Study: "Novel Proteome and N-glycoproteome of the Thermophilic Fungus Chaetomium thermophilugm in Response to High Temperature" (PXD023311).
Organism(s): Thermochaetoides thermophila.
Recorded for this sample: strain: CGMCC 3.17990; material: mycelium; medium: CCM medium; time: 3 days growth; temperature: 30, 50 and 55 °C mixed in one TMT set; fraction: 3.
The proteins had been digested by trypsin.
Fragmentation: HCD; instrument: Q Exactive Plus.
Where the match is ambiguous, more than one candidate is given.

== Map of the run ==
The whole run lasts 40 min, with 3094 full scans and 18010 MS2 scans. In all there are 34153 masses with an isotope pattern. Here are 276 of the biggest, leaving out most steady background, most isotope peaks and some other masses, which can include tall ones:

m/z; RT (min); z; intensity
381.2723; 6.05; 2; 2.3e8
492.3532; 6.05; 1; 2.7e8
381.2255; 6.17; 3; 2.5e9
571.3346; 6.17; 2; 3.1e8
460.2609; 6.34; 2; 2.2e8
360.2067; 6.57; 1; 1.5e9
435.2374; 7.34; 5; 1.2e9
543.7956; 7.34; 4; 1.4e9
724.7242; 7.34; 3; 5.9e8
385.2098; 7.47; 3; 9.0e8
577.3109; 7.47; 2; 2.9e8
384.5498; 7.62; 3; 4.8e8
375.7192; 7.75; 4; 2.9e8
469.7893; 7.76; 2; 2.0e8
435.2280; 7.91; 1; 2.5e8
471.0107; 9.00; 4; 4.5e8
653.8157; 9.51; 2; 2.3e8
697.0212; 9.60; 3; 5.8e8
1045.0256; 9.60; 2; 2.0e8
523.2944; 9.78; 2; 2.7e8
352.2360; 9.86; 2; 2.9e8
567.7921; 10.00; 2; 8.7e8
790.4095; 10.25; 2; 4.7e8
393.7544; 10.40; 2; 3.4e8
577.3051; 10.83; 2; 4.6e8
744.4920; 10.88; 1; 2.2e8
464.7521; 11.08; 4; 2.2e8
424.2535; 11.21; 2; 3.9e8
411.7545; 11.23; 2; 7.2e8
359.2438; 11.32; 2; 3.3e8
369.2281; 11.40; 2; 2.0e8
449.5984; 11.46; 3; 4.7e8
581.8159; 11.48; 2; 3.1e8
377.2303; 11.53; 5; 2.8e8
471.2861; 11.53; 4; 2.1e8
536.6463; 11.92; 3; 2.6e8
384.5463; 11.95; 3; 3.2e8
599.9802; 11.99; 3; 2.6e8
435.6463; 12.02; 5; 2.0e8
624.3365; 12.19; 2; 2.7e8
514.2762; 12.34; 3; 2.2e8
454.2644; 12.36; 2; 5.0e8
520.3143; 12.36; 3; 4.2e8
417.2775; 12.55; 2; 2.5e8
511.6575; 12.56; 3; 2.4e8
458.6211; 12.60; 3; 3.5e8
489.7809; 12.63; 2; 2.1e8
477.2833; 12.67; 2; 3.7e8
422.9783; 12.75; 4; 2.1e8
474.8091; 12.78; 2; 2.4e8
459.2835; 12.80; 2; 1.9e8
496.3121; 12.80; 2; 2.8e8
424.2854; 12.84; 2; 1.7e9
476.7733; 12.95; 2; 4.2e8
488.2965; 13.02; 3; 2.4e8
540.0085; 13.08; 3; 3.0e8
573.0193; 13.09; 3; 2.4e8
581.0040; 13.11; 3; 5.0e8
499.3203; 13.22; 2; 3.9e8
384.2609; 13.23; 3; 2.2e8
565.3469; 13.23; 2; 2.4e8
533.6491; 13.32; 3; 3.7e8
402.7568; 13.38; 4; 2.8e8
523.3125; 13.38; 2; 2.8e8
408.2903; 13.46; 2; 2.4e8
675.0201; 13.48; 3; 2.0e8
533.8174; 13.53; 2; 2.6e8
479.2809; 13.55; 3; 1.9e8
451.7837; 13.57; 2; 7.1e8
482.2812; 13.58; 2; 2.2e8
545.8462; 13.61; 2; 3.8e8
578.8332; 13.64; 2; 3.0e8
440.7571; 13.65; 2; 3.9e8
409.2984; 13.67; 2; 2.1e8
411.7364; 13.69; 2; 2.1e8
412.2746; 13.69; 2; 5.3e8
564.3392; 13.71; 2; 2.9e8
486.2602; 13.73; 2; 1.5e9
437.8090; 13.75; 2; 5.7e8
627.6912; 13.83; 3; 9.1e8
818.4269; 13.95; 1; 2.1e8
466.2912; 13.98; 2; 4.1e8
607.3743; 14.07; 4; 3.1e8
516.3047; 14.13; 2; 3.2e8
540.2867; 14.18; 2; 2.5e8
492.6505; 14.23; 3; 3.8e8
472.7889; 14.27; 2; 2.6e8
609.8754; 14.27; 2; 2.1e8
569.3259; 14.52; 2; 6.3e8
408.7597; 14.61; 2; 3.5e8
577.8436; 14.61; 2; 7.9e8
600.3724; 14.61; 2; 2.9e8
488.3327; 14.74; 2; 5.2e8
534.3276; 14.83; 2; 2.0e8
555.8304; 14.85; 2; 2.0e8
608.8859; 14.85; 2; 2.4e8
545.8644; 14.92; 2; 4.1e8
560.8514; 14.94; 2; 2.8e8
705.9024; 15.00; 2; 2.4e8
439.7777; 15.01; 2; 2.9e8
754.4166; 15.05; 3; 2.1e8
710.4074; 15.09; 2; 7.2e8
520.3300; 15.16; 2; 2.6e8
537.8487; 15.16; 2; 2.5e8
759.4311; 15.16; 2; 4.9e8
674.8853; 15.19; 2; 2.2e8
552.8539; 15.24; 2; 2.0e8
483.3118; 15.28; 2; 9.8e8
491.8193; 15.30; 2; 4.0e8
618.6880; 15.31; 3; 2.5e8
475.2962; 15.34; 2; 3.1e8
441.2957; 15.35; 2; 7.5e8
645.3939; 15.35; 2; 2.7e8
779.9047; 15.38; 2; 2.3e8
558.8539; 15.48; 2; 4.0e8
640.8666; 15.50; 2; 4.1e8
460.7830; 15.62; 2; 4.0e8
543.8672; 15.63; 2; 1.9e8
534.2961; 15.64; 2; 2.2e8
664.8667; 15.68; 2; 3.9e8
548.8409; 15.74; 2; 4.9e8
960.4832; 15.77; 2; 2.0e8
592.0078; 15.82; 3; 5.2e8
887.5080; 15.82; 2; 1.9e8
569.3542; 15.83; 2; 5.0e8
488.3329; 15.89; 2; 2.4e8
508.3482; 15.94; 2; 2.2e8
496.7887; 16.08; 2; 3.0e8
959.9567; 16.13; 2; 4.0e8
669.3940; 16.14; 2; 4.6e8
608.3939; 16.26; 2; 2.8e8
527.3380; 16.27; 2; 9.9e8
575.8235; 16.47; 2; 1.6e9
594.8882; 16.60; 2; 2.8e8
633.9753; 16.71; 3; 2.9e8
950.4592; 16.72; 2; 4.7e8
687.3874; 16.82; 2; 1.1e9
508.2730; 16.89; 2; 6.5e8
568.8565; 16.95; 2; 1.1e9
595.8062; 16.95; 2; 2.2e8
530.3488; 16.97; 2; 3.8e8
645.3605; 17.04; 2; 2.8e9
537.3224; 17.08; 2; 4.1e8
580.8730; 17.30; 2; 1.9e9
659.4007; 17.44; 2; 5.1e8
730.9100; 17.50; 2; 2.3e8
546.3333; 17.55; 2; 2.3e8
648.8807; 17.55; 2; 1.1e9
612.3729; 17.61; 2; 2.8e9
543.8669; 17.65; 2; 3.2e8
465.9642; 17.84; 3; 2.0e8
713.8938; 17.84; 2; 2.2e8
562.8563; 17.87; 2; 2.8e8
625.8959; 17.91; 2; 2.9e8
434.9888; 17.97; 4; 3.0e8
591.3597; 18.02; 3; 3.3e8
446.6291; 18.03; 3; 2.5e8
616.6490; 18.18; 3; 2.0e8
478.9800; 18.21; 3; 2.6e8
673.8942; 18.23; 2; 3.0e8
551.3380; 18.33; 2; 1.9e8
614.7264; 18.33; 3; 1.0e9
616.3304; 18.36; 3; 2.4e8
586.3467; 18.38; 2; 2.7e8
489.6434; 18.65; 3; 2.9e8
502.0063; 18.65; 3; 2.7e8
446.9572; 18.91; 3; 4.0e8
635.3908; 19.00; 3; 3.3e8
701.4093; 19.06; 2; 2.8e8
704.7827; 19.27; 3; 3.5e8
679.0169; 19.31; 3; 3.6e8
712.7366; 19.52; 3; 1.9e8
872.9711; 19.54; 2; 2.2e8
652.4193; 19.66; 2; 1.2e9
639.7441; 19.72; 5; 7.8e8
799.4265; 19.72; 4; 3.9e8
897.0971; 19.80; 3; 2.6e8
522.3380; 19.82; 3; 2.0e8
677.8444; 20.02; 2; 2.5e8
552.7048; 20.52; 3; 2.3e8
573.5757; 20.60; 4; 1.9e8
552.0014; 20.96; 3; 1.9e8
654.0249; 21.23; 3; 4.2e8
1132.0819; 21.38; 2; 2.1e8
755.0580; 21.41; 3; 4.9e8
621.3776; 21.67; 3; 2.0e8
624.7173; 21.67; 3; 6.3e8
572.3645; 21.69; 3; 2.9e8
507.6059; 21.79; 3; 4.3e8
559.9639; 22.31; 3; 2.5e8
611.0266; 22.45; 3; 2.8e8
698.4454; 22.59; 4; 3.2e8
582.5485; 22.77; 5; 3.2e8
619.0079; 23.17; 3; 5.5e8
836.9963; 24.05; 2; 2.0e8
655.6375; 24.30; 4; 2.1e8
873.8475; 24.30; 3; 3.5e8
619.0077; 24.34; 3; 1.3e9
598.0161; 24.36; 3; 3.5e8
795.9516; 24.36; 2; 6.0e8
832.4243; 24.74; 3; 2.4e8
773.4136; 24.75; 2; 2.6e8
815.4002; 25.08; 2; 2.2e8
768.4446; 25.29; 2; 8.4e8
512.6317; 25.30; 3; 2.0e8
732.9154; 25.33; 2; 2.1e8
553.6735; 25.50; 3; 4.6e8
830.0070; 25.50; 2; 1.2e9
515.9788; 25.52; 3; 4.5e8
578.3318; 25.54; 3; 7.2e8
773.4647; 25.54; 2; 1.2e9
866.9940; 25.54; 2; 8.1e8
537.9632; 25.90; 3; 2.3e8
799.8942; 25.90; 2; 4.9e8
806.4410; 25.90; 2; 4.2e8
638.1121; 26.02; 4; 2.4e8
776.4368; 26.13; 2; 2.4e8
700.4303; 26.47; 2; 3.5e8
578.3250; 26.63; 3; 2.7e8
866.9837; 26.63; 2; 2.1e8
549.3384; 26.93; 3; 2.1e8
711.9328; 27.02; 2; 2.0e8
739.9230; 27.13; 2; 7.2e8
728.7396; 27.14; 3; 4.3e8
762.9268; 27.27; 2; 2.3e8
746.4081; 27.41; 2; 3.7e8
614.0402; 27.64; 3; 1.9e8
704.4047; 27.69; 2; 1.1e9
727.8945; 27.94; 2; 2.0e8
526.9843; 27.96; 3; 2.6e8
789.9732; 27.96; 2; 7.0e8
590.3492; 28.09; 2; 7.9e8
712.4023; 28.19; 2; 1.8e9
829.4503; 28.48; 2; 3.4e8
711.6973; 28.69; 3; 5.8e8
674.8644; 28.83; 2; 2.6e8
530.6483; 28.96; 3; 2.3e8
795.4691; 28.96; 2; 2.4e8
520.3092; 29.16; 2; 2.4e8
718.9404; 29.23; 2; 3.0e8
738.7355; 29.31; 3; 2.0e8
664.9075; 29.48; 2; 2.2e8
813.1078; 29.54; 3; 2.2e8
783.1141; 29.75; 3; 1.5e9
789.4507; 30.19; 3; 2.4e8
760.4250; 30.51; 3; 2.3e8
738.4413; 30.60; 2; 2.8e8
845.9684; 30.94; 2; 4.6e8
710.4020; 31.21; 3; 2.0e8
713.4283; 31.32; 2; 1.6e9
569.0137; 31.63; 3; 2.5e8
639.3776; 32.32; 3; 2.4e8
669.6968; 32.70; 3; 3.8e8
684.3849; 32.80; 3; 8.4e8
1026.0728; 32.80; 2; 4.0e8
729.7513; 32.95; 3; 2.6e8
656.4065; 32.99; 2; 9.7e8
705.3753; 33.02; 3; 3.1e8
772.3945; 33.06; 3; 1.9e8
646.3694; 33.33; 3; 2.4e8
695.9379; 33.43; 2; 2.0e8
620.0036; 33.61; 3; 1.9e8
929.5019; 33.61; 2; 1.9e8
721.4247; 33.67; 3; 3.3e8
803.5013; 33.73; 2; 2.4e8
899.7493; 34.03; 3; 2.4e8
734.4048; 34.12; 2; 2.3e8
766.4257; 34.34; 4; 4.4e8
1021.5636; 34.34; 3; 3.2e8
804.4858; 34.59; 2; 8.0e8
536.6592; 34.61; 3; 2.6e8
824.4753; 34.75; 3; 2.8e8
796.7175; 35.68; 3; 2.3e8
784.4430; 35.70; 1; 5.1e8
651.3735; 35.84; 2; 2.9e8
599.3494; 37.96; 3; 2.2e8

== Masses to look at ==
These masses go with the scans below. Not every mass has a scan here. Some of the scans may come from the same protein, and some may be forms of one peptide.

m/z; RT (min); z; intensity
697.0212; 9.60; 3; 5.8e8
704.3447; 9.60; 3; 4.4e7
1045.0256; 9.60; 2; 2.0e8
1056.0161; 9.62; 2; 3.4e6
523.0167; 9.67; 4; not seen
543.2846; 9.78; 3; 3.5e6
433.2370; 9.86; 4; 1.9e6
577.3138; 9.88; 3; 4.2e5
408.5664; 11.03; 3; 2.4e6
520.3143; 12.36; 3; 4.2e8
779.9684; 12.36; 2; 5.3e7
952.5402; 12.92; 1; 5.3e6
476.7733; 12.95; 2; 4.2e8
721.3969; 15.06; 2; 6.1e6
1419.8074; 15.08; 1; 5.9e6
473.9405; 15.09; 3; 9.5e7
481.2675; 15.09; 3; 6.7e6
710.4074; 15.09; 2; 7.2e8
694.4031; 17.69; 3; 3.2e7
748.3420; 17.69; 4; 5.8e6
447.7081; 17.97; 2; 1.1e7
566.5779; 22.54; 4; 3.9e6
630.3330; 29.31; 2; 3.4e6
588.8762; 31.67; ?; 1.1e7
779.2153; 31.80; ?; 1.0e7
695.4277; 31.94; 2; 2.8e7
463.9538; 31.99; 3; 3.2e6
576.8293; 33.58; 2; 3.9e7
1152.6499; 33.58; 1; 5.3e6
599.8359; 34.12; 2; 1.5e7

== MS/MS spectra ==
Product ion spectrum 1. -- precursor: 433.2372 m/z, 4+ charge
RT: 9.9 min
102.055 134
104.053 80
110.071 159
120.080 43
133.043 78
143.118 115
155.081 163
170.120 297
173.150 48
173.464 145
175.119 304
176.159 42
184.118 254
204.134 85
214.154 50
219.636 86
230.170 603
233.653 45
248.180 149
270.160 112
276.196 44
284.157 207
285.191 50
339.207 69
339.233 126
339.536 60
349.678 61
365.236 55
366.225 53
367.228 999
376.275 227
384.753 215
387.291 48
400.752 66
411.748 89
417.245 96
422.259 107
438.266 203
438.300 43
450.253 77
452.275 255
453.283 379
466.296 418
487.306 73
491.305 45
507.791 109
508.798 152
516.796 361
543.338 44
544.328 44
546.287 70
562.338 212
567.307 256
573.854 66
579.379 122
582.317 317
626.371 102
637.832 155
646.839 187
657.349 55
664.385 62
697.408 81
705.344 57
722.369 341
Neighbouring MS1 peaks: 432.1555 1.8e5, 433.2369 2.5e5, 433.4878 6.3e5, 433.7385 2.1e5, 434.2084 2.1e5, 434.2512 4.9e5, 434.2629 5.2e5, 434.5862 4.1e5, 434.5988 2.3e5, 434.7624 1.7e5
Suggested sequence: [TMT6plex]-HAEMEK[TMT6plex]EIER
Confidence: almost certain
Protein: Zn(2)-C6 fungal-type domain-containing protein (CTHT_0058750, G0SCX9, Chaetomium thermophilum)
Peak assignments: y1 = 175.12, y3 = 417.25, y4 = 546.29, y5 2+ = 452.28, y6 2+ = 516.80, y7 2+ = 582.32, y8 2+ = 646.84, b1 = 367.23, b1 2+ = 184.12, b2 = 438.27, b2 2+ = 219.64, b3 = 567.31, b3 2+ = 284.16, b4 2+ = 349.68, b7 2+ = 657.35, y6-H2O 2+ = 507.79, y8-H2O 2+ = 637.83, a1 = 339.23, int. EK[TMT6plex] = 487.31, imm. E = 102.06, imm. M = 104.05, imm. H = 110.07, cleaved tag = 230.17

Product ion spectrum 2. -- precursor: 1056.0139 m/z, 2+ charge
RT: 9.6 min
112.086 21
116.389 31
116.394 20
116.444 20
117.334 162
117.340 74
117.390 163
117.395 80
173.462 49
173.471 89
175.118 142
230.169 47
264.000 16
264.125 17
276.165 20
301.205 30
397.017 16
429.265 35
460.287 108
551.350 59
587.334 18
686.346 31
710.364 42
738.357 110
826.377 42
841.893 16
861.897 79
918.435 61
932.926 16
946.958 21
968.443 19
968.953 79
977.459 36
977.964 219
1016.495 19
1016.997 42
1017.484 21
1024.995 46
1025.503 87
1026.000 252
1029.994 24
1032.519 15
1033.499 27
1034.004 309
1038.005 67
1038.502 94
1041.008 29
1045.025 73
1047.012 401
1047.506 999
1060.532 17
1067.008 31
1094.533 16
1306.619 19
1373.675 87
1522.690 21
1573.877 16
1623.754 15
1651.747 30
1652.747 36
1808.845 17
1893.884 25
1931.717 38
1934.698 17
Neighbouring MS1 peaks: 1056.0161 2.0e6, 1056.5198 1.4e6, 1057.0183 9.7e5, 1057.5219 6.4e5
Suggested sequence: [TMT6plex]-AQASEGQQAGTQNEALTR, carrying a sodium ion in place of a proton (+21.982 Da) at an undetermined site
Confidence: highly likely
Protein: Putative tropomyosin protein (CTHT_0027890, G0S7E8, Chaetomium thermophilum)
Peak assignments: y1 = 175.12, y2 = 276.17, y4 = 460.29, y10 = 1060.53, y13 = 1373.68, y16 2+ = 841.89, b1 = 301.21, b2 = 429.27, b4 = 587.33, b5 = 738.36, b13 = 1522.69, b14 = 1651.75, y6-NH3 = 686.35, a5 = 710.36, a14 = 1623.75, prec-H2O 2+ = 1047.01, prec-NH3 2+ = 1047.51, imm. R-NH3 = 112.09, cleaved tag = 230.17, b14 isotope = 1652.75

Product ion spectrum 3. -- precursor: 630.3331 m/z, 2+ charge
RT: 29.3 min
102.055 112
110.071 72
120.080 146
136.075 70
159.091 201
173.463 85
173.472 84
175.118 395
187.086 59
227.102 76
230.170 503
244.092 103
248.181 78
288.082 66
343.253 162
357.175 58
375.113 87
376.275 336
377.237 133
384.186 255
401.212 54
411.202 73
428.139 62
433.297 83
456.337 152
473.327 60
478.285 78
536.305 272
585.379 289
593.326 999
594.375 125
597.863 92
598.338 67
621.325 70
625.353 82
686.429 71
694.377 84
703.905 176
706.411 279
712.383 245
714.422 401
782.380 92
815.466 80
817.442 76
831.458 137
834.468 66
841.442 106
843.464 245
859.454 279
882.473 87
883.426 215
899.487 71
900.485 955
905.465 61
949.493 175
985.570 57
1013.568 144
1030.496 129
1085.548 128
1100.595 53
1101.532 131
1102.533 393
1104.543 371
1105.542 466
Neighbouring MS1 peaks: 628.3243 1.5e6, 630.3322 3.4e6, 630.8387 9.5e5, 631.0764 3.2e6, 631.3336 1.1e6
Suggested sequence: [TMT6plex]-FTFSFPER
Confidence: almost certain
Protein: Forkhead associated domain-containing protein (CTHT_0062740, G0SE75, Chaetomium thermophilum)
Peak assignments: y1 = 175.12, y3 = 401.21, y6 = 782.38, y7 = 883.43, b1 = 377.24, b2 = 478.29, b3 = 625.35, b4 = 712.38, b5 = 859.45, b7 = 1085.55, y3-NH3 = 384.19, b4-H2O = 694.38, b5-H2O = 841.44, a5 = 831.46, prec-H2O 2+ = 621.33, imm. E = 102.06, imm. F = 120.08, cleaved tag = 230.17

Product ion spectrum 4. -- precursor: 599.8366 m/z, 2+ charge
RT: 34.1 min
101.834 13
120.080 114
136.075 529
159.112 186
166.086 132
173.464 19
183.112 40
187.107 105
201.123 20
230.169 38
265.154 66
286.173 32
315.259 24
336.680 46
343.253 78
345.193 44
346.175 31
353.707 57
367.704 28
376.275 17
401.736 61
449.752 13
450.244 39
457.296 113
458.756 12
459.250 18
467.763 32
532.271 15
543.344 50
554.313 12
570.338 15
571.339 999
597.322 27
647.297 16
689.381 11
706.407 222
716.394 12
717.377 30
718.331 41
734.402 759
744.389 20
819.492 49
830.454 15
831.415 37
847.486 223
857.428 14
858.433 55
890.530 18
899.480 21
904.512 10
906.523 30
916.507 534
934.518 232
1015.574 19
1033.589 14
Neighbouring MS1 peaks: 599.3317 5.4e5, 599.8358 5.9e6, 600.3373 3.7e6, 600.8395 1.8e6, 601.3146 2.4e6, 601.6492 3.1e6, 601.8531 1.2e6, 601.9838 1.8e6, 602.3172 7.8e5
Suggested sequence: [TMT6plex]-INNYISVF
Confidence: almost certain
Protein: V-type proton ATPase subunit (CTHT_0006530, G0RYF7, Chaetomium thermophilum)
Peak assignments: y1 = 166.09, y2 = 265.15, b1 = 343.25, b2 = 457.30, b3 = 571.34, b4 = 734.40, b5 = 847.49, b6 = 934.52, b7 = 1033.59, b3-NH3 = 554.31, b4-H2O = 716.39, b4-NH3 = 717.38, b5-NH3 = 830.45, b6-H2O = 916.51, b7-H2O = 1015.57, a1 = 315.26, a3 = 543.34, a4 = 706.41, a5 = 819.49, a6 = 906.52, int. SV-CO = 159.11, int. IS-H2O = 183.11, int. SV = 187.11, int. IS = 201.12, imm. F = 120.08, imm. Y = 136.08, cleaved tag = 230.17

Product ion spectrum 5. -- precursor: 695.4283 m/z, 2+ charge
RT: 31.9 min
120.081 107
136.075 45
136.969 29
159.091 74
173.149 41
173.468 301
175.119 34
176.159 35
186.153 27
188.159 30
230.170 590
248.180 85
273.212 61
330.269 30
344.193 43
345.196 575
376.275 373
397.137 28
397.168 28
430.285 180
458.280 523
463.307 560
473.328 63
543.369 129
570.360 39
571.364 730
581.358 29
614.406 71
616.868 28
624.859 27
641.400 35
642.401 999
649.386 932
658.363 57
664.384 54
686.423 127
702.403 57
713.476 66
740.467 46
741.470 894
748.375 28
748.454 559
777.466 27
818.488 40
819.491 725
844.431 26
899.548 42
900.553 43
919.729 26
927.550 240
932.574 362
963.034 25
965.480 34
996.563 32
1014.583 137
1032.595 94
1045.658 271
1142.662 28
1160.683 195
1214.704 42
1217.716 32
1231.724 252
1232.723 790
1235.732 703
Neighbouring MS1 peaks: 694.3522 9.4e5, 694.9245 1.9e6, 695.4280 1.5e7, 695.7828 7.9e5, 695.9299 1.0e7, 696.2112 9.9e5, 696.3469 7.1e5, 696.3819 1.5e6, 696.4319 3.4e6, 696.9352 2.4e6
Suggested sequence: [TMT6plex]-DLLAVWSK[TMT6plex]
Confidence: almost certain
Protein: Protein YIP (CTHT_0029930, G0S8H8, Chaetomium thermophilum)
Peak assignments: y1 = 376.28, y2 = 463.31, y3 = 649.39, y4 = 748.45, y5 = 819.49, y6 = 932.57, y7 = 1045.66, b1 = 345.20, b2 = 458.28, b3 = 571.36, b4 = 642.40, b5 = 741.47, b6 = 927.55, b7 = 1014.58, b7-H2O = 996.56, a2 = 430.29, a3 = 543.37, a4 = 614.41, a5 = 713.48, a6 = 899.55, prec-H2O 2+ = 686.42, imm. W = 159.09, cleaved tag = 230.17, a6 isotope = 900.55

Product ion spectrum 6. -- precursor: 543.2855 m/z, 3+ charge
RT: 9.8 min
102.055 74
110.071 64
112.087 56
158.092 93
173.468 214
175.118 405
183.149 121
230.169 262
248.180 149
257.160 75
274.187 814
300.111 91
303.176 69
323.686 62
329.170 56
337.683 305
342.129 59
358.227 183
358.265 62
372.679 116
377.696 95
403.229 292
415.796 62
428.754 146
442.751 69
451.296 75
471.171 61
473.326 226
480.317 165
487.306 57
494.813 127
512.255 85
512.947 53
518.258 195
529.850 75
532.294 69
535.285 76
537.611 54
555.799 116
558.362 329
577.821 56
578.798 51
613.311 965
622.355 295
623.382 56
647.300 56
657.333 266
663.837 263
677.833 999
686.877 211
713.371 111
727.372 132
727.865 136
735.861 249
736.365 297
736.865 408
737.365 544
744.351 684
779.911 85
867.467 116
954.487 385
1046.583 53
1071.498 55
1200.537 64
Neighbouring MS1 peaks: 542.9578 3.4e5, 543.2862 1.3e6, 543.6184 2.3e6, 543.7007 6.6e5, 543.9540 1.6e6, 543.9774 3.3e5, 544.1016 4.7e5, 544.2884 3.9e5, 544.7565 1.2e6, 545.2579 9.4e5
Suggested sequence: [TMT6plex]-QC[Carbamidomethyl]RPIPEDEVR
Confidence: almost certain
Protein: Serine/threonine-protein phosphatase (CTHT_0032390, G0S563, Chaetomium thermophilum)
Peak assignments: y1 = 175.12, y2 = 274.19, y3 = 403.23, y5 = 647.30, y6 = 744.35, y6 2+ = 372.68, y8 = 954.49, b1 = 358.23, b2 = 518.26, b3 2+ = 337.68, b5 2+ = 442.75, b7 2+ = 555.80, b8 2+ = 613.31, b9 2+ = 677.83, b10 2+ = 727.37, y1-NH3 = 158.09, y2-NH3 = 257.16, b3-NH3 = 657.33, b3-NH3 2+ = 329.17, b4-NH3 2+ = 377.70, b5-NH3 = 867.47, prec-NH3 3+ = 537.61, int. PED = 342.13, int. PEDE = 471.17, imm. E = 102.06, imm. R-NH3 = 112.09, cleaved tag = 230.17

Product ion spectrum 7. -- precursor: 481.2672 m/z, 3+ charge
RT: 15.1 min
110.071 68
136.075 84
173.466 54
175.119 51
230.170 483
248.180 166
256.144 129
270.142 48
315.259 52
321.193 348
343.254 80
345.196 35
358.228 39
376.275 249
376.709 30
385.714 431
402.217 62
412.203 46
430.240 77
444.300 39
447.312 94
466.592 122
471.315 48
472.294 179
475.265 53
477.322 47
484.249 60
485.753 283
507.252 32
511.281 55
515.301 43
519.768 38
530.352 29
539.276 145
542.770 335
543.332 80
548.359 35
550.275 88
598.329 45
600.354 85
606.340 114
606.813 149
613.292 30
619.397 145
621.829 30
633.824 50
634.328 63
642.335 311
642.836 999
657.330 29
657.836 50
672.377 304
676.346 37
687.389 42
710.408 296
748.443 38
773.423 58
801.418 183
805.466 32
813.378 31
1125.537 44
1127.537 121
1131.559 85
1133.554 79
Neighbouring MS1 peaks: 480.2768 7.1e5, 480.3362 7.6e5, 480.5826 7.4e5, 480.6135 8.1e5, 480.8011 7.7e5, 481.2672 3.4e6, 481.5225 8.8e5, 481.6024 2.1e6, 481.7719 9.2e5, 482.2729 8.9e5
Suggested sequence: [TMT6plex]-LEAEEATAK[TMT6plex] and a sodium ion in place of a proton (+21.982 Da), position not fixed by the fragments
Confidence: highly likely
Protein: Putative tropomyosin protein (CTHT_0027890, G0S7E8, Chaetomium thermophilum)
Peak assignments: y1 = 376.28, y2 = 447.31, y3 = 548.36, y4 = 619.40, y5 2+ = 385.71, y7 2+ = 485.75, y8 2+ = 550.28, b1 = 343.25, b2 = 472.29, b3 = 543.33, b4 = 672.38, y3-H2O = 530.35, y5-H2O 2+ = 376.71, a1 = 315.26, a2 = 444.30, prec-H2O 3+ = 475.27, cleaved tag = 230.17

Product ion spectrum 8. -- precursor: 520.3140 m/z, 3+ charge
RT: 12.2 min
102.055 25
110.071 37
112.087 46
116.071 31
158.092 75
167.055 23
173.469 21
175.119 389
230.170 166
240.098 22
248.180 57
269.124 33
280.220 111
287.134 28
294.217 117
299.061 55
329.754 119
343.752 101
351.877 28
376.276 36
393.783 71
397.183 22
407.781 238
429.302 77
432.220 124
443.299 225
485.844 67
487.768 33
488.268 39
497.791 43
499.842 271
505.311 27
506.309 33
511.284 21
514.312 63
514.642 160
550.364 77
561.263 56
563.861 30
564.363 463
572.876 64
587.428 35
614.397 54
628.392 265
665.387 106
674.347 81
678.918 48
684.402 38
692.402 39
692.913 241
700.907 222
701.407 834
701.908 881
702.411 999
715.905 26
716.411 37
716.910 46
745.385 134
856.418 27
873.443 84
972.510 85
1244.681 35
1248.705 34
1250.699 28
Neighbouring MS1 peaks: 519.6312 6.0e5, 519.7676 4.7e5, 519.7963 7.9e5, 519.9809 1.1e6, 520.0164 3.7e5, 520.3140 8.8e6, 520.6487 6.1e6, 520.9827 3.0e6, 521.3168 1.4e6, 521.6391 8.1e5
Suggested sequence: [TMT6plex]-K[TMT6plex]VQALEQER
Confidence: almost certain
Protein: Putative tropomyosin protein (CTHT_0027890, G0S7E8, Chaetomium thermophilum)
Peak assignments: y1 = 175.12, y3 = 432.22, y4 = 561.26, y5 = 674.35, y6 = 745.39, y7 = 873.44, y8 = 972.51, b1 = 587.43, b1 2+ = 294.22, b2 2+ = 343.75, b3 2+ = 407.78, b4 2+ = 443.30, b5 2+ = 499.84, b6 2+ = 564.36, b7 2+ = 628.39, b8 2+ = 692.91, y1-NH3 = 158.09, y2-NH3 = 287.13, y7-NH3 = 856.42, b8-NH3 2+ = 684.40, prec-H2O 3+ = 514.31, prec-NH3 3+ = 514.64, imm. E = 102.06, imm. R-NH3 = 112.09, cleaved tag = 230.17

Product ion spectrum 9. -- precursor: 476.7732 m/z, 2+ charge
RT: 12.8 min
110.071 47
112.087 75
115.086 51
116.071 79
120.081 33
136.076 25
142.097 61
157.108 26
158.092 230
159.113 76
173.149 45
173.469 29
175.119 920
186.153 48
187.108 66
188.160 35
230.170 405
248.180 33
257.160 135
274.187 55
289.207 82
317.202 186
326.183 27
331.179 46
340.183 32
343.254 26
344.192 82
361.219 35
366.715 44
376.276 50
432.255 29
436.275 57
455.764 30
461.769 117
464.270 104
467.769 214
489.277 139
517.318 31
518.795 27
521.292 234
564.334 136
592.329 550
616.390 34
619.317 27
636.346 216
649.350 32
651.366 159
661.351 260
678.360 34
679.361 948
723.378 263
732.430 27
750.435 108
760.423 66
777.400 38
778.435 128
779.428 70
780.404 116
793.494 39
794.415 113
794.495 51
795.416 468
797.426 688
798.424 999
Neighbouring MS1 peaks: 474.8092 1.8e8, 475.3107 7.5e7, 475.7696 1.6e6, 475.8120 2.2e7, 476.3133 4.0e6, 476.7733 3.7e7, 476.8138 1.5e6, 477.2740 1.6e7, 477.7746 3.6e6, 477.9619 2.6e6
Suggested sequence: [TMT6plex]-SFGASVR
Confidence: almost certain
Protein: 60S ribosomal protein l33-like protein (CTHT_0057640, G0SCL3, Chaetomium thermophilum)
Peak assignments: y1 = 175.12, y2 = 274.19, y3 = 361.22, y4 = 432.26, y5 = 489.28, y6 = 636.35, b1 = 317.20, b2 = 464.27, b3 = 521.29, b4 = 592.33, b5 = 679.36, b6 = 778.44, y1-H2O = 157.11, y1-NH3 = 158.09, y2-NH3 = 257.16, y3-NH3 = 344.19, y6-NH3 = 619.32, b5-H2O = 661.35, b6-H2O = 760.42, a1 = 289.21, a2 = 436.28, a4 = 564.33, a5 = 651.37, a6 = 750.44, prec-H2O 2+ = 467.77, int. SV-CO = 159.11, int. SV = 187.11, imm. R-NH3 = 112.09, imm. F = 120.08, cleaved tag = 230.17

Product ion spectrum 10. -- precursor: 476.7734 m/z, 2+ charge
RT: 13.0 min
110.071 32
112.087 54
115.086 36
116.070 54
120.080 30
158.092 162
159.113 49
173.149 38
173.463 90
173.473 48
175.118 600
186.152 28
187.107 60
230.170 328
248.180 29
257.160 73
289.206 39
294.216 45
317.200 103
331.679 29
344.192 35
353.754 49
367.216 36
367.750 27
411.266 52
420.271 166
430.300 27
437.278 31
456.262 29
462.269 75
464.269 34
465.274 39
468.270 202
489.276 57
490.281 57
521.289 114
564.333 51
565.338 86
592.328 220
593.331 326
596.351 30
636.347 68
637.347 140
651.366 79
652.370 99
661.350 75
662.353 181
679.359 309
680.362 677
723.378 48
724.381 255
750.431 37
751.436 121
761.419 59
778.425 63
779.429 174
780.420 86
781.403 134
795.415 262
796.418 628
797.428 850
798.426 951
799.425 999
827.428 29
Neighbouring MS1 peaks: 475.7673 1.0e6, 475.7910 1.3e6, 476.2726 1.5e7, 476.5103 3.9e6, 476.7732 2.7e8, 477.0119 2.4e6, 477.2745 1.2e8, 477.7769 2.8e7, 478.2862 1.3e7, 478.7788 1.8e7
The same precursor as scan 9 and at about the same time. Recurring here: scan 9's b2, b3, b4, b5, b6, y1, y5 and y6.
Suggested sequence: [TMT6plex]-SFGASVR
Confidence: almost certain
Protein: 60S ribosomal protein l33-like protein (CTHT_0057640, G0SCL3, Chaetomium thermophilum)
Peak assignments: y1 = 175.12, y5 = 489.28, y6 = 636.35, b1 = 317.20, b2 = 464.27, b3 = 521.29, b4 = 592.33, b5 = 679.36, b6 = 778.43, y1-NH3 = 158.09, y2-NH3 = 257.16, y3-NH3 = 344.19, b5-H2O = 661.35, a1 = 289.21, a4 = 564.33, a5 = 651.37, a6 = 750.43, imm. R-NH3 = 112.09, imm. F = 120.08, cleaved tag = 230.17

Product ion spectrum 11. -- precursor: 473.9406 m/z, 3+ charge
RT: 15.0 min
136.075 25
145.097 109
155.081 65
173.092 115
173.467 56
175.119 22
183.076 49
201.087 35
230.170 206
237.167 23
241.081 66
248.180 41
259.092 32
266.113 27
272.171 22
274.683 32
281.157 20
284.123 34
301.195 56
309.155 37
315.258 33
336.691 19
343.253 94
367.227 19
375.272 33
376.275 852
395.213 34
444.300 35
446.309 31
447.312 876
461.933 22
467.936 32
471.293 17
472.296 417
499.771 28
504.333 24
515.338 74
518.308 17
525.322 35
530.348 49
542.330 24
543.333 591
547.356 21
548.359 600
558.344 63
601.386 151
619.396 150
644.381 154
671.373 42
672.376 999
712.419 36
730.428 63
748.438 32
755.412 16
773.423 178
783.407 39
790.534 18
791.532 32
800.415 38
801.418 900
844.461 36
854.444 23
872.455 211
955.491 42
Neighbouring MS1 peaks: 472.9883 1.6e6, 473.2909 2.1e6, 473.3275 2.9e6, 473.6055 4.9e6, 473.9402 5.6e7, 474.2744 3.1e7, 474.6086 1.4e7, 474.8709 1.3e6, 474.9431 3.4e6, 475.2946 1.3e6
Against scan 7, the neutral mass is about 21.98 Da lighter. The peaks in common include scan 7's b1, b2, b3, b4, y1, y2, y3 and y4.
Suggested sequence: [TMT6plex]-LEAEEATAK[TMT6plex]
Confidence: almost certain
Protein: Putative tropomyosin protein (CTHT_0027890, G0S7E8, Chaetomium thermophilum)
Peak assignments: y1 = 376.28, y2 = 447.31, y3 = 548.36, y3 2+ = 274.68, y4 = 619.40, y5 = 748.44, b1 = 343.25, b2 = 472.30, b3 = 543.33, b4 = 672.38, b5 = 801.42, b6 = 872.46, y3-H2O = 530.35, y4-H2O = 601.39, y4-H2O 2+ = 301.20, y5-H2O = 730.43, b3-H2O = 525.32, b5-H2O = 783.41, b6-H2O = 854.44, b7-H2O = 955.49, a1 = 315.26, a2 = 444.30, a3 = 515.34, a4 = 644.38, a5 = 773.42, a6 = 844.46, prec-H2O 3+ = 467.94, int. AT-CO = 145.10, int. AT-H2O = 155.08, int. AT = 173.09, int. EA-H2O = 183.08, int. EA = 201.09, int. EE-H2O = 241.08, int. EE = 259.09, cleaved tag = 230.17

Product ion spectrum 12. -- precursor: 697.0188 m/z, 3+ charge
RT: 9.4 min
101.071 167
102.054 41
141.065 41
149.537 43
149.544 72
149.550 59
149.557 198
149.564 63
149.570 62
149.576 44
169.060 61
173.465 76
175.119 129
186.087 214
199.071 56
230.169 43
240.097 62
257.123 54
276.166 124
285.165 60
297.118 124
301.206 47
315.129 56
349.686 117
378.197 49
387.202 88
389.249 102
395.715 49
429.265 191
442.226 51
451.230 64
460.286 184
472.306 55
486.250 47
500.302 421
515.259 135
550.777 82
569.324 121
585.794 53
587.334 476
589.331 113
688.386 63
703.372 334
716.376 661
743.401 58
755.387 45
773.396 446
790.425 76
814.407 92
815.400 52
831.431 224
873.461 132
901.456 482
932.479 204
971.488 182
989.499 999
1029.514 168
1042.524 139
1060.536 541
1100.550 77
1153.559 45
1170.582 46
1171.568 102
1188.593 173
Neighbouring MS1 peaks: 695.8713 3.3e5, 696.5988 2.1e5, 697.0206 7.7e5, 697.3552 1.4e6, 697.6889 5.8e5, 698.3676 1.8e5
Against scan 2, the neutral mass is about 21.98 Da lighter. The peaks in common include that scan's b1, b2, b4, y1, y2, y4 and y10. Moved by the same mass: that scan's b5 to 716.38.
Suggested sequence: [TMT6plex]-AQASEGQQAGTQNEALTR
Confidence: almost certain
Protein: Putative tropomyosin protein (CTHT_0027890, G0S7E8, Chaetomium thermophilum)
Peak assignments: y1 = 175.12, y2 = 276.17, y3 = 389.25, y4 = 460.29, y5 = 589.33, y6 = 703.37, y7 = 831.43, y8 = 932.48, y9 = 989.50, y10 = 1060.54, y11 = 1188.59, b1 = 301.21, b2 = 429.27, b3 = 500.30, b4 = 587.33, b5 = 716.38, b6 = 773.40, b7 = 901.46, b8 = 1029.51, b9 = 1100.55, y7-NH3 = 814.41, y9-H2O = 971.49, y9-H2O 2+ = 486.25, y10-H2O = 1042.52, y11-H2O = 1170.58, y11-NH3 = 1171.57, y11-H2O 2+ = 585.79, b4-H2O = 569.32, b6-H2O = 755.39, a3 = 472.31, a5 = 688.39, a7 = 873.46, int. GQ = 186.09, int. QQ = 257.12, int. EGQ-H2O = 297.12, int. EGQ = 315.13, imm. Q = 101.07, imm. E = 102.05, cleaved tag = 230.17

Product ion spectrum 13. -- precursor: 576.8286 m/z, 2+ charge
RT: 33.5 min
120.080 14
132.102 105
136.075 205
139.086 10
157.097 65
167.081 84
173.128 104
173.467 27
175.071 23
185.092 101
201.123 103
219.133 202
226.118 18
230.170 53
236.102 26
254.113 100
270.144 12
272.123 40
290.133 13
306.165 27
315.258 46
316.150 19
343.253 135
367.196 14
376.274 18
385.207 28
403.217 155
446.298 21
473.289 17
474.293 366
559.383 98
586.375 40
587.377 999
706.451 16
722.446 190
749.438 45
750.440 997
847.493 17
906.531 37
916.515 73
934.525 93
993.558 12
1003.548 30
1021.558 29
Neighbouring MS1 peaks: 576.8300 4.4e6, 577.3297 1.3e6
Suggested sequence: [TMT6plex]-IMLYPSSI
Confidence: almost certain
Protein: 60S ribosomal protein l33-like protein (CTHT_0057640, G0SCL3, Chaetomium thermophilum)
Peak assignments: y1 = 132.10, y2 = 219.13, y3 = 306.17, y4 = 403.22, b1 = 343.25, b2 = 474.29, b3 = 587.38, b4 = 750.44, b5 = 847.49, b6 = 934.53, b7 = 1021.56, y2-H2O = 201.12, y4-H2O = 385.21, b6-H2O = 916.52, b7-H2O = 1003.55, a1 = 315.26, a2 = 446.30, a3 = 559.38, a4 = 722.45, a6 = 906.53, a7 = 993.56, int. PS-CO = 157.10, int. PS-H2O = 167.08, int. SS = 175.07, int. PS = 185.09, int. PSS-H2O = 254.11, int. PSS = 272.12, imm. Y = 136.08, cleaved tag = 230.17

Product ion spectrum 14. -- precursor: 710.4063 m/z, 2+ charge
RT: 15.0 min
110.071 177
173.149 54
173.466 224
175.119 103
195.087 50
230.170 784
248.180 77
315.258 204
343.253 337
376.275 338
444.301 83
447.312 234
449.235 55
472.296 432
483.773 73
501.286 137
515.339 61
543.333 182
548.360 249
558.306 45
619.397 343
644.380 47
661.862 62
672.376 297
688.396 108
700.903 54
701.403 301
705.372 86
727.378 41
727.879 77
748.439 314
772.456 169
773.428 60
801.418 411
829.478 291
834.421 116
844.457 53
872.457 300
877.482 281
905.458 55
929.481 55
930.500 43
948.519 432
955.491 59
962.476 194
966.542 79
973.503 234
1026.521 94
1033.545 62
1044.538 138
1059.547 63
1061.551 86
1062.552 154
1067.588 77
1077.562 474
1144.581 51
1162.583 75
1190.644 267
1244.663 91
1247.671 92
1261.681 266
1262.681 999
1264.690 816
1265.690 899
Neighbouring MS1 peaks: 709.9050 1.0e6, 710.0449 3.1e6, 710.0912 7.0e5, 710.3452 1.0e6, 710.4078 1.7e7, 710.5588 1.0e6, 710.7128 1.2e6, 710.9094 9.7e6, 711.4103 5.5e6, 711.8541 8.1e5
The same neutral mass as scan 11, in a different charge state and at about the same time. Shared peaks include scan 11's b4, b5, b6, y1, y2, y3, y4 and y5.
Suggested sequence: [TMT6plex]-LEAEEATAK[TMT6plex]
Confidence: almost certain
Protein: Putative tropomyosin protein (CTHT_0027890, G0S7E8, Chaetomium thermophilum)
Peak assignments: y1 = 376.28, y2 = 447.31, y3 = 548.36, y4 = 619.40, y5 = 748.44, y6 = 877.48, y7 = 948.52, y8 = 1077.56, b1 = 343.25, b2 = 472.30, b3 = 543.33, b4 = 672.38, b5 = 801.42, b6 = 872.46, b7 = 973.50, b8 = 1044.54, y7-H2O = 930.50, y8-H2O = 1059.55, b7-H2O = 955.49, b8-H2O = 1026.52, a1 = 315.26, a2 = 444.30, a3 = 515.34, a4 = 644.38, a5 = 773.43, a6 = 844.46, prec-H2O 2+ = 701.40, cleaved tag = 230.17

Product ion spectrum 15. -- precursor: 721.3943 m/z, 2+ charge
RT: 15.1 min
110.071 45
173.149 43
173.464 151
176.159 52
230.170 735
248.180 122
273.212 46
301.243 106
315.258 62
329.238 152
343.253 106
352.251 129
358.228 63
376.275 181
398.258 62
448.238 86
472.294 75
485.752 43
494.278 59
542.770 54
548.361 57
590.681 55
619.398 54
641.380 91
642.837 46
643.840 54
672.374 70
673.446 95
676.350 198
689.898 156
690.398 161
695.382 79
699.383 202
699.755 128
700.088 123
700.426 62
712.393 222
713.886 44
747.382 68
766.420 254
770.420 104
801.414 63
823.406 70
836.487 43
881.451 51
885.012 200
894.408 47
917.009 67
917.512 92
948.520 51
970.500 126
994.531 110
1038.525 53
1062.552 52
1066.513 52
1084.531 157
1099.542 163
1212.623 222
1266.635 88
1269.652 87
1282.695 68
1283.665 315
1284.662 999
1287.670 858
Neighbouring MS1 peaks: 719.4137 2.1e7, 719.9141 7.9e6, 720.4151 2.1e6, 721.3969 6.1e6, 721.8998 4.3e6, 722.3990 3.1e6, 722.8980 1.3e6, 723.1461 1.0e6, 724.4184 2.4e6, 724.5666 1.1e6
Same neutral mass as scan 7, at another charge and at about the same time. Recurring here: scan 7's b1, b2, b4, y1, y3, y4 and y7 2+.
Suggested sequence: [TMT6plex]-LEAEEATAK[TMT6plex], carrying a sodium ion in place of a proton (+21.982 Da) at an undetermined site
Confidence: highly likely
Protein: Putative tropomyosin protein (CTHT_0027890, G0S7E8, Chaetomium thermophilum)
Peak assignments: y1 = 376.28, y3 = 548.36, y4 = 619.40, y5 = 770.42, y7 = 970.50, y7 2+ = 485.75, y8 = 1099.54, b1 = 343.25, b2 = 472.29, b4 = 672.37, b5 = 823.41, b8 = 1066.51, y6-H2O = 881.45, a1 = 315.26, a8 = 1038.53, prec-H2O 2+ = 712.39, cleaved tag = 230.17

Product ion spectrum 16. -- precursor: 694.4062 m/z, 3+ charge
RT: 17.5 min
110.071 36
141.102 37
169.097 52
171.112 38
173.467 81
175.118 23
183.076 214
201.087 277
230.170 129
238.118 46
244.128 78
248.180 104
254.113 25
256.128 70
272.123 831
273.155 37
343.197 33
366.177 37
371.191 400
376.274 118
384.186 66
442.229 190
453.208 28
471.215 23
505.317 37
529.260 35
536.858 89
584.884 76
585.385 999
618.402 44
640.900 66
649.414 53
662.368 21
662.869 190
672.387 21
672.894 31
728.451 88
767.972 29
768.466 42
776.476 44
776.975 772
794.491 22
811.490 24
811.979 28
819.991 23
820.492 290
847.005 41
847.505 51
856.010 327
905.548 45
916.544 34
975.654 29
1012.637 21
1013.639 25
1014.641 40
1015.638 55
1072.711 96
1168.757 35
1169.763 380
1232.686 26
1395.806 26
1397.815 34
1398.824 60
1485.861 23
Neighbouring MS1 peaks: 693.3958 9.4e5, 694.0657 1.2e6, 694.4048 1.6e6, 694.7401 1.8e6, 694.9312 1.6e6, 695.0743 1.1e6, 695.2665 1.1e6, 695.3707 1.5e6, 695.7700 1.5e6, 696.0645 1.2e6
Suggested sequence: [Acetyl]-SAAVASPASQPPK[TMT6plex]LEK[TMT6plex]
Confidence: almost certain
Protein: Putative mitochondrial carrier protein (CTHT_0008520, G0S028, Chaetomium thermophilum)
Peak assignments: y1 = 376.27, y2 = 505.32, y3 = 618.40, y4 = 975.65, y5 = 1072.71, y5 2+ = 536.86, y6 = 1169.76, y6 2+ = 585.39, y7 2+ = 649.41, y9 2+ = 728.45, y10 2+ = 776.98, y11 2+ = 820.49, y12 2+ = 856.01, y13 2+ = 905.55, b2 = 201.09, b3 = 272.12, b4 = 371.19, b5 = 442.23, b6 = 529.26, y7-NH3 2+ = 640.90, y10-H2O 2+ = 767.97, y10-NH3 2+ = 768.47, y11-H2O 2+ = 811.49, y11-NH3 2+ = 811.98, y12-H2O 2+ = 847.01, b2-H2O = 183.08, b3-H2O = 254.11, a3 = 244.13, a4 = 343.20, int. PA-CO = 141.10, int. PA = 169.10, int. AV = 171.11, int. ASP-H2O = 238.12, int. ASP = 256.13, int. PASQ = 384.19, int. PPK[TMT6plex]LE = 794.49, cleaved tag = 230.17, y12-H2O 2+ isotope = 847.51

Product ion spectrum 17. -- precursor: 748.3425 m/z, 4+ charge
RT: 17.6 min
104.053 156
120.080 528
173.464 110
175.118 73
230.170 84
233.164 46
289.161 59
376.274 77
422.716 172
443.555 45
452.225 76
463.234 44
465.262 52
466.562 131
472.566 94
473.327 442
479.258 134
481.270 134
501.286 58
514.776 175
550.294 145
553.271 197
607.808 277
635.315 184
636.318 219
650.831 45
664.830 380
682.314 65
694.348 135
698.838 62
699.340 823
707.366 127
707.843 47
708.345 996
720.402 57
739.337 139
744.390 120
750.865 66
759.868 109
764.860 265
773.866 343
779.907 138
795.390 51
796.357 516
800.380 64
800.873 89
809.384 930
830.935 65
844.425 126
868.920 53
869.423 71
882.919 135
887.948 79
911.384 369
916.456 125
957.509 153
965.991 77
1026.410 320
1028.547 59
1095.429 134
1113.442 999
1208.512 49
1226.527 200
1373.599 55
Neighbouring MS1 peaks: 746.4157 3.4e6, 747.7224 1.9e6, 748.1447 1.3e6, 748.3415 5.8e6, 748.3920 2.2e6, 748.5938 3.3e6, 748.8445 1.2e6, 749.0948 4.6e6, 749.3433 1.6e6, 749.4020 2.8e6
Suggested sequence: [TMT6plex]-NHPEHIAADNSMAFISDDGGETYNR
Confidence: almost certain
Protein: Alpha-1,2-mannosyltransferase-like protein (CTHT_0037130, G0S7Q1, Chaetomium thermophilum)
Peak assignments: y1 = 175.12, y2 = 289.16, y3 = 452.23, y4 = 553.27, y5 = 682.31, y6 = 739.34, y7 = 796.36, y8 = 911.38, y9 = 1026.41, y10 = 1113.44, y11 = 1226.53, y12 = 1373.60, b2 = 481.27, b4 = 707.37, b5 = 844.43, b5 2+ = 422.72, b6 = 957.51, b6 2+ = 479.26, b7 = 1028.55, b7 2+ = 514.78, b8 2+ = 550.29, b9 2+ = 607.81, b10 2+ = 664.83, b10 3+ = 443.56, b11 2+ = 708.35, b11 3+ = 472.57, b12 2+ = 773.87, b13 2+ = 809.38, b14 2+ = 882.92, y10-H2O = 1095.43, y11-H2O = 1208.51, b11-H2O 2+ = 699.34, b12-H2O 2+ = 764.86, b13-H2O 2+ = 800.38, b13-NH3 2+ = 800.87, int. MAFI = 463.23, imm. M = 104.05, imm. F = 120.08, cleaved tag = 230.17

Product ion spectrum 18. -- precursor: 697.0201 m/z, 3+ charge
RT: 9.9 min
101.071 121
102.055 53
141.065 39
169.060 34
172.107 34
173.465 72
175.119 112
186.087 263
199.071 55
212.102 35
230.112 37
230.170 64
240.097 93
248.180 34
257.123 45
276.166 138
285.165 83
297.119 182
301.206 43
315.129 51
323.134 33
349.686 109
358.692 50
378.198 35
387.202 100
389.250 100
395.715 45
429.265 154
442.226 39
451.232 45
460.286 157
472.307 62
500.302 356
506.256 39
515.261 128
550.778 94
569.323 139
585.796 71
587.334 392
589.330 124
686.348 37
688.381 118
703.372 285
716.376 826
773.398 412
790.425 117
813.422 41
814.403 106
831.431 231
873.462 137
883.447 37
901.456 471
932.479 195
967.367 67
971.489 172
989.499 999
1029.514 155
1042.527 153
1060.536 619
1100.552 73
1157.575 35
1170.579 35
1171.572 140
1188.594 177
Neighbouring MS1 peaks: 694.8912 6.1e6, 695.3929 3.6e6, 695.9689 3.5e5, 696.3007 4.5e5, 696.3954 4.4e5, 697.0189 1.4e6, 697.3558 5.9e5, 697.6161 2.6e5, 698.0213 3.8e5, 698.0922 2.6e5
Same precursor as scan 12. The peaks in common include scan 12's y4, y5, y6, y7, y8, y9, y10 and y11.
Suggested sequence: [TMT6plex]-AQASEGQQAGTQNEALTR
Confidence: almost certain
Protein: Putative tropomyosin protein (CTHT_0027890, G0S7E8, Chaetomium thermophilum)
Peak assignments: y1 = 175.12, y2 = 276.17, y3 = 389.25, y4 = 460.29, y5 = 589.33, y6 = 703.37, y7 = 831.43, y8 = 932.48, y9 = 989.50, y10 = 1060.54, y11 = 1188.59, b1 = 301.21, b2 = 429.27, b3 = 500.30, b4 = 587.33, b5 = 716.38, b6 = 773.40, b7 = 901.46, b8 = 1029.51, b9 = 1100.55, b10 = 1157.58, y6-NH3 = 686.35, y7-H2O = 813.42, y7-NH3 = 814.40, y9-H2O = 971.49, y10-H2O = 1042.53, y11-H2O = 1170.58, y11-NH3 = 1171.57, y11-H2O 2+ = 585.80, b4-H2O = 569.32, b7-H2O = 883.45, a3 = 472.31, a5 = 688.38, a7 = 873.46, int. GQ = 186.09, int. TQ-H2O = 212.10, int. TQ = 230.11, int. QQ = 257.12, int. EGQ-H2O = 297.12, int. EGQ = 315.13, imm. Q = 101.07, imm. E = 102.06, cleaved tag = 230.17

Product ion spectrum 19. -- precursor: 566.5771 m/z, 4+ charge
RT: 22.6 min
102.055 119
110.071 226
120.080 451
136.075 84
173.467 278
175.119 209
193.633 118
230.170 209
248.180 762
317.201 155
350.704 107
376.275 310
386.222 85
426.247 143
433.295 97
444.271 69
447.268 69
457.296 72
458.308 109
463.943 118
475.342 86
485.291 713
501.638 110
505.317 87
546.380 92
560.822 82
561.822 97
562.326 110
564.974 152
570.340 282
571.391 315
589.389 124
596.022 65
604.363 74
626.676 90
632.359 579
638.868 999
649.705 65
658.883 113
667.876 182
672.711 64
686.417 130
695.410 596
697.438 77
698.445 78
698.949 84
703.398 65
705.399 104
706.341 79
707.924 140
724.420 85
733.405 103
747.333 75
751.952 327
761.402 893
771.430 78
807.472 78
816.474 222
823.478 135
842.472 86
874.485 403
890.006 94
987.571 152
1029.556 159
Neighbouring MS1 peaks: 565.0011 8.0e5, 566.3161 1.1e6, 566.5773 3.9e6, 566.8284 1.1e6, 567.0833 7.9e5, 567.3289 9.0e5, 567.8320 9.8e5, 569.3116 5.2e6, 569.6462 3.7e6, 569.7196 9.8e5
Suggested sequence: none found

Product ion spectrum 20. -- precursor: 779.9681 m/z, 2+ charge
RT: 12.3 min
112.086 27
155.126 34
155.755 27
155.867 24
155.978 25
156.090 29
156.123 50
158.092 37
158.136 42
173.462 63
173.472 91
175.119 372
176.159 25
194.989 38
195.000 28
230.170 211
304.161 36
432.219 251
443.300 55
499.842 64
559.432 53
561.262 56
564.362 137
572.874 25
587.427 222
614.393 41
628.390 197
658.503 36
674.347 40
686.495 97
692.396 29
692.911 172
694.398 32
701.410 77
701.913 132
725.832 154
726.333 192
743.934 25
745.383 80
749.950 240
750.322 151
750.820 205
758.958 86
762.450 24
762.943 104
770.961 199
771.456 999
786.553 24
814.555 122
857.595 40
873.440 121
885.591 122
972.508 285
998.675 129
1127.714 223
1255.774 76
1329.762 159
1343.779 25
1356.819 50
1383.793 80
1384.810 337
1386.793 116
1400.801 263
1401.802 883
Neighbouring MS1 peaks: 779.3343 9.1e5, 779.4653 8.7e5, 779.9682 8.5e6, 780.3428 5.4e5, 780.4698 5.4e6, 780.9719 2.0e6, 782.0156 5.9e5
Same neutral mass as scan 8, in a different charge state and at about the same time. Shared peaks include that scan's b8 2+, y1, y3, y4, y5, y6, y7 and y8.
Suggested sequence: [TMT6plex]-K[TMT6plex]VQALEQER
Confidence: almost certain
Protein: Putative tropomyosin protein (CTHT_0027890, G0S7E8, Chaetomium thermophilum)
Peak assignments: y1 = 175.12, y2 = 304.16, y3 = 432.22, y4 = 561.26, y5 = 674.35, y6 = 745.38, y7 = 873.44, y8 = 972.51, b1 = 587.43, b2 = 686.50, b3 = 814.56, b4 = 885.59, b4 2+ = 443.30, b5 = 998.68, b5 2+ = 499.84, b6 = 1127.71, b6 2+ = 564.36, b7 = 1255.77, b7 2+ = 628.39, b8 = 1384.81, b8 2+ = 692.91, y1-NH3 = 158.09, a1 = 559.43, a2 = 658.50, a3 = 786.55, a4 = 857.60, a8 = 1356.82, prec-H2O 2+ = 770.96, prec-NH3 2+ = 771.46, imm. R-NH3 = 112.09, cleaved tag = 230.17

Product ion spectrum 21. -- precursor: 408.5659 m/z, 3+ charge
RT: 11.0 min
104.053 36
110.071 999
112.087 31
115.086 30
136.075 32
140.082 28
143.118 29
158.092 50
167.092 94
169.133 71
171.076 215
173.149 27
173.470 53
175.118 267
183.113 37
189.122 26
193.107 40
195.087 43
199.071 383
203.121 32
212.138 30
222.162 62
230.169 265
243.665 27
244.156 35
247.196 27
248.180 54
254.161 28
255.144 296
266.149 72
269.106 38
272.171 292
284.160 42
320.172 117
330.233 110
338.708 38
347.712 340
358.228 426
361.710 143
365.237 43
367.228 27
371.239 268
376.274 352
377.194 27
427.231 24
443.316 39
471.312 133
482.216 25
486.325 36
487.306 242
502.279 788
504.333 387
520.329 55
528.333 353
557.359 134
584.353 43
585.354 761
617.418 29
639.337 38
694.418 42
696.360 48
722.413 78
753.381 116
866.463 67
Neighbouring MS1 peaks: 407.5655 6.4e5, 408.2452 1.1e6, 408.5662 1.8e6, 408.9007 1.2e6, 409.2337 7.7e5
Suggested sequence: [TMT6plex]-QIGGHMVPR
Confidence: almost certain
Protein: Putative ras guanyl-nucleotide exchange factor (CTHT_0002130, G0RZ91, Chaetomium thermophilum)
Peak assignments: y1 = 175.12, y2 = 272.17, y3 = 371.24, y4 = 502.28, y5 = 639.34, y5 2+ = 320.17, y6 = 696.36, y7 = 753.38, y7 2+ = 377.19, y8 = 866.46, b1 = 358.23, b2 = 471.31, b3 = 528.33, b4 = 585.35, b5 = 722.41, b5 2+ = 361.71, b6 2+ = 427.23, y1-NH3 = 158.09, y2-H2O = 254.16, y2-NH3 = 255.14, a1 = 330.23, a2 = 443.32, a4 = 557.36, a5 = 694.42, int. GH-CO = 167.09, int. GH = 195.09, int. HM = 269.11, imm. M = 104.05, imm. H = 110.07, imm. R-NH3 = 112.09, cleaved tag = 230.17

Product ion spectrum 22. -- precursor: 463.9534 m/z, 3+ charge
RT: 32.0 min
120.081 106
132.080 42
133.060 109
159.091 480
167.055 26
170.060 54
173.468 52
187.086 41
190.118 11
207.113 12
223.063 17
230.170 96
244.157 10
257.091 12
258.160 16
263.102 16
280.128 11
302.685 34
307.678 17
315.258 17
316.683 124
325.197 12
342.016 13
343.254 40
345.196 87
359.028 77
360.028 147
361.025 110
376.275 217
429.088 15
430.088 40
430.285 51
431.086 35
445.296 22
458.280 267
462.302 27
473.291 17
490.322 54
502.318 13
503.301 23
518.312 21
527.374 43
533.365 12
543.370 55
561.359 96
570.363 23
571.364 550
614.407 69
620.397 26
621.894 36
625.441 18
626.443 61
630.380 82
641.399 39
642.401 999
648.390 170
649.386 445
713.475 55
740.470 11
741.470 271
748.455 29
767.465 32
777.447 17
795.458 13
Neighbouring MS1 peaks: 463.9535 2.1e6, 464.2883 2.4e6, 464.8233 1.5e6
Same neutral mass as scan 5, in a different charge state and at about the same time. The peaks in common include that scan's b1, b2, b3, b4, b5, y1, y3 and y4.
Suggested sequence: [TMT6plex]-DLLAVWSK[TMT6plex]
Confidence: highly likely
Protein: Protein YIP (CTHT_0029930, G0S8H8, Chaetomium thermophilum)
Peak assignments: y1 = 376.28, y3 = 649.39, y3 2+ = 325.20, y4 = 748.46, b1 = 345.20, b2 = 458.28, b3 = 571.36, b4 = 642.40, b5 = 741.47, y2-H2O = 445.30, y3-NH3 2+ = 316.68, a2 = 430.29, a3 = 543.37, a4 = 614.41, a5 = 713.48, imm. W = 159.09, cleaved tag = 230.17

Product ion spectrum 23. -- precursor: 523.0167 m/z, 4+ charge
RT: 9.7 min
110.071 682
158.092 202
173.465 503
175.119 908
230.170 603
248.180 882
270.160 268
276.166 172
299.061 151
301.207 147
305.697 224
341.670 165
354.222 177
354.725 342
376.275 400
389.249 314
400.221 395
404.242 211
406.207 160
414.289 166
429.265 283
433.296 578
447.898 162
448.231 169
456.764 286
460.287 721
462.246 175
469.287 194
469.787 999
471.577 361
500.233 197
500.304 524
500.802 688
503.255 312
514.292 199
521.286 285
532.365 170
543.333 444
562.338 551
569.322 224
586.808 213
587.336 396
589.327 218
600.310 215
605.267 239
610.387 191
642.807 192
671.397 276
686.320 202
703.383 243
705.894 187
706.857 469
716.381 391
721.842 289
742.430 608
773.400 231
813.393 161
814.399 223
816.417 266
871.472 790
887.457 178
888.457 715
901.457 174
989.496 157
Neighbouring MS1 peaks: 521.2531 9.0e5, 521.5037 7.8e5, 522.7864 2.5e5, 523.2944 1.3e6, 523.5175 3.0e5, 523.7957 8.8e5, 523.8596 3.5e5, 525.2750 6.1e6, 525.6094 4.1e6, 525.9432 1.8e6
Same neutral mass as scan 18, at another charge and at about the same time. Recurring here: scan 18's b6, b7, y1, y2, y3, y4, y5 and y9.
Suggested sequence: [TMT6plex]-AQASEGQQAGTQNEALTR
Confidence: almost certain
Protein: Putative tropomyosin protein (CTHT_0027890, G0S7E8, Chaetomium thermophilum)
Peak assignments: y1 = 175.12, y2 = 276.17, y3 = 389.25, y4 = 460.29, y5 = 589.33, y9 = 989.50, b1 = 301.21, b2 = 429.27, b3 = 500.30, b4 = 587.34, b5 = 716.38, b6 = 773.40, b7 = 901.46, y1-NH3 = 158.09, y7-NH3 = 814.40, b4-H2O = 569.32, cleaved tag = 230.17

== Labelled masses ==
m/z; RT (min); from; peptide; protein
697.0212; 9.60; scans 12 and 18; [TMT6plex]-AQASEGQQAGTQNEALTR; Putative tropomyosin protein (G0S7E8)
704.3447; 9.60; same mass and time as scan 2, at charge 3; [TMT6plex]-AQASEGQQAGTQNEALTR with a sodium ion in place of a proton (+21.982 Da); the site is not settled; Putative tropomyosin protein (G0S7E8)
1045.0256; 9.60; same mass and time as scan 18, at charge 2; [TMT6plex]-AQASEGQQAGTQNEALTR; Putative tropomyosin protein (G0S7E8)
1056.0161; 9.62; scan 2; [TMT6plex]-AQASEGQQAGTQNEALTR, carrying a sodium ion in place of a proton (+21.982 Da) at an undetermined site; Putative tropomyosin protein (G0S7E8)
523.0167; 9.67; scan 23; [TMT6plex]-AQASEGQQAGTQNEALTR; Putative tropomyosin protein (G0S7E8)
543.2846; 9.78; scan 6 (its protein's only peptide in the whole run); [TMT6plex]-QC[Carbamidomethyl]RPIPEDEVR; Serine/threonine-protein phosphatase (G0S563) (rests on one peptide)
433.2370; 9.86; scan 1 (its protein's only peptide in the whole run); [TMT6plex]-HAEMEK[TMT6plex]EIER; Zn(2)-C6 fungal-type domain-containing protein (G0SCX9) (rests on one peptide)
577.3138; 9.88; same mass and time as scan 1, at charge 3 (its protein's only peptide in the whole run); [TMT6plex]-HAEMEK[TMT6plex]EIER; Zn(2)-C6 fungal-type domain-containing protein (G0SCX9) (rests on one peptide)
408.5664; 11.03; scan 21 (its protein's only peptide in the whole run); [TMT6plex]-QIGGHMVPR; Putative ras guanyl-nucleotide exchange factor (G0RZ91) (rests on one peptide)
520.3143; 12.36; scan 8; [TMT6plex]-K[TMT6plex]VQALEQER; Putative tropomyosin protein (G0S7E8)
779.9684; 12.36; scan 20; [TMT6plex]-K[TMT6plex]VQALEQER; Putative tropomyosin protein (G0S7E8)
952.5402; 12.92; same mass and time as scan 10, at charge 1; [TMT6plex]-SFGASVR; 60S ribosomal protein l33-like protein (G0SCL3)
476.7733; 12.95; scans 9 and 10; [TMT6plex]-SFGASVR; 60S ribosomal protein l33-like protein (G0SCL3)
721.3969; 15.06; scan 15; [TMT6plex]-LEAEEATAK[TMT6plex] with a sodium ion in place of a proton (+21.982 Da); the site is not settled; Putative tropomyosin protein (G0S7E8)
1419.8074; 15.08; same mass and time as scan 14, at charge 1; [TMT6plex]-LEAEEATAK[TMT6plex]; Putative tropomyosin protein (G0S7E8)
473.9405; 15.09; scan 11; [TMT6plex]-LEAEEATAK[TMT6plex]; Putative tropomyosin protein (G0S7E8)
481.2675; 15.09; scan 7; [TMT6plex]-LEAEEATAK[TMT6plex] plus a sodium ion in place of a proton (+21.982 Da), site not determined; Putative tropomyosin protein (G0S7E8)
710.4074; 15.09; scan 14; [TMT6plex]-LEAEEATAK[TMT6plex]; Putative tropomyosin protein (G0S7E8)
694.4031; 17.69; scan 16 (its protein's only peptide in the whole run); [Acetyl]-SAAVASPASQPPK[TMT6plex]LEK[TMT6plex]; Putative mitochondrial carrier protein (G0S028) (rests on one peptide)
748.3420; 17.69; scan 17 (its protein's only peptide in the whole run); [TMT6plex]-NHPEHIAADNSMAFISDDGGETYNR; Alpha-1,2-mannosyltransferase-like protein (G0S7Q1) (rests on one peptide)
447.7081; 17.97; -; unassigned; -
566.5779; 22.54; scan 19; unassigned; -
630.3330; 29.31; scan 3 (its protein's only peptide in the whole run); [TMT6plex]-FTFSFPER; Forkhead associated domain-containing protein (G0SE75) (rests on one peptide)
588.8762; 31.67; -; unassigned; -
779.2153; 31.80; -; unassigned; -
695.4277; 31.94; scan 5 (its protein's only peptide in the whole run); [TMT6plex]-DLLAVWSK[TMT6plex]; Protein YIP (G0S8H8) (rests on one peptide)
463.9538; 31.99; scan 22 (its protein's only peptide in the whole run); [TMT6plex]-DLLAVWSK[TMT6plex]; Protein YIP (G0S8H8) (rests on one peptide)
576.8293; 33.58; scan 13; [TMT6plex]-IMLYPSSI; 60S ribosomal protein l33-like protein (G0SCL3)
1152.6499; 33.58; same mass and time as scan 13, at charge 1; [TMT6plex]-IMLYPSSI; 60S ribosomal protein l33-like protein (G0SCL3)
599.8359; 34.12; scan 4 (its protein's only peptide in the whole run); [TMT6plex]-INNYISVF; V-type proton ATPase subunit (G0RYF7) (rests on one peptide)

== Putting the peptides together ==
- Scans 2, 7, 8, 11, 12, 14, 15, 18, 20 and 23: 3 peptides of Putative tropomyosin protein (CTHT_0027890, G0S7E8, Chaetomium thermophilum). These scans cover residues 13-21, 69-86 and 122-130 of its 161 residues.
- Scans 9, 10 and 13: 2 peptides of 60S ribosomal protein l33-like protein (CTHT_0057640, G0SCL3, Chaetomium thermophilum). These scans cover residues 95-109 of its 109 residues.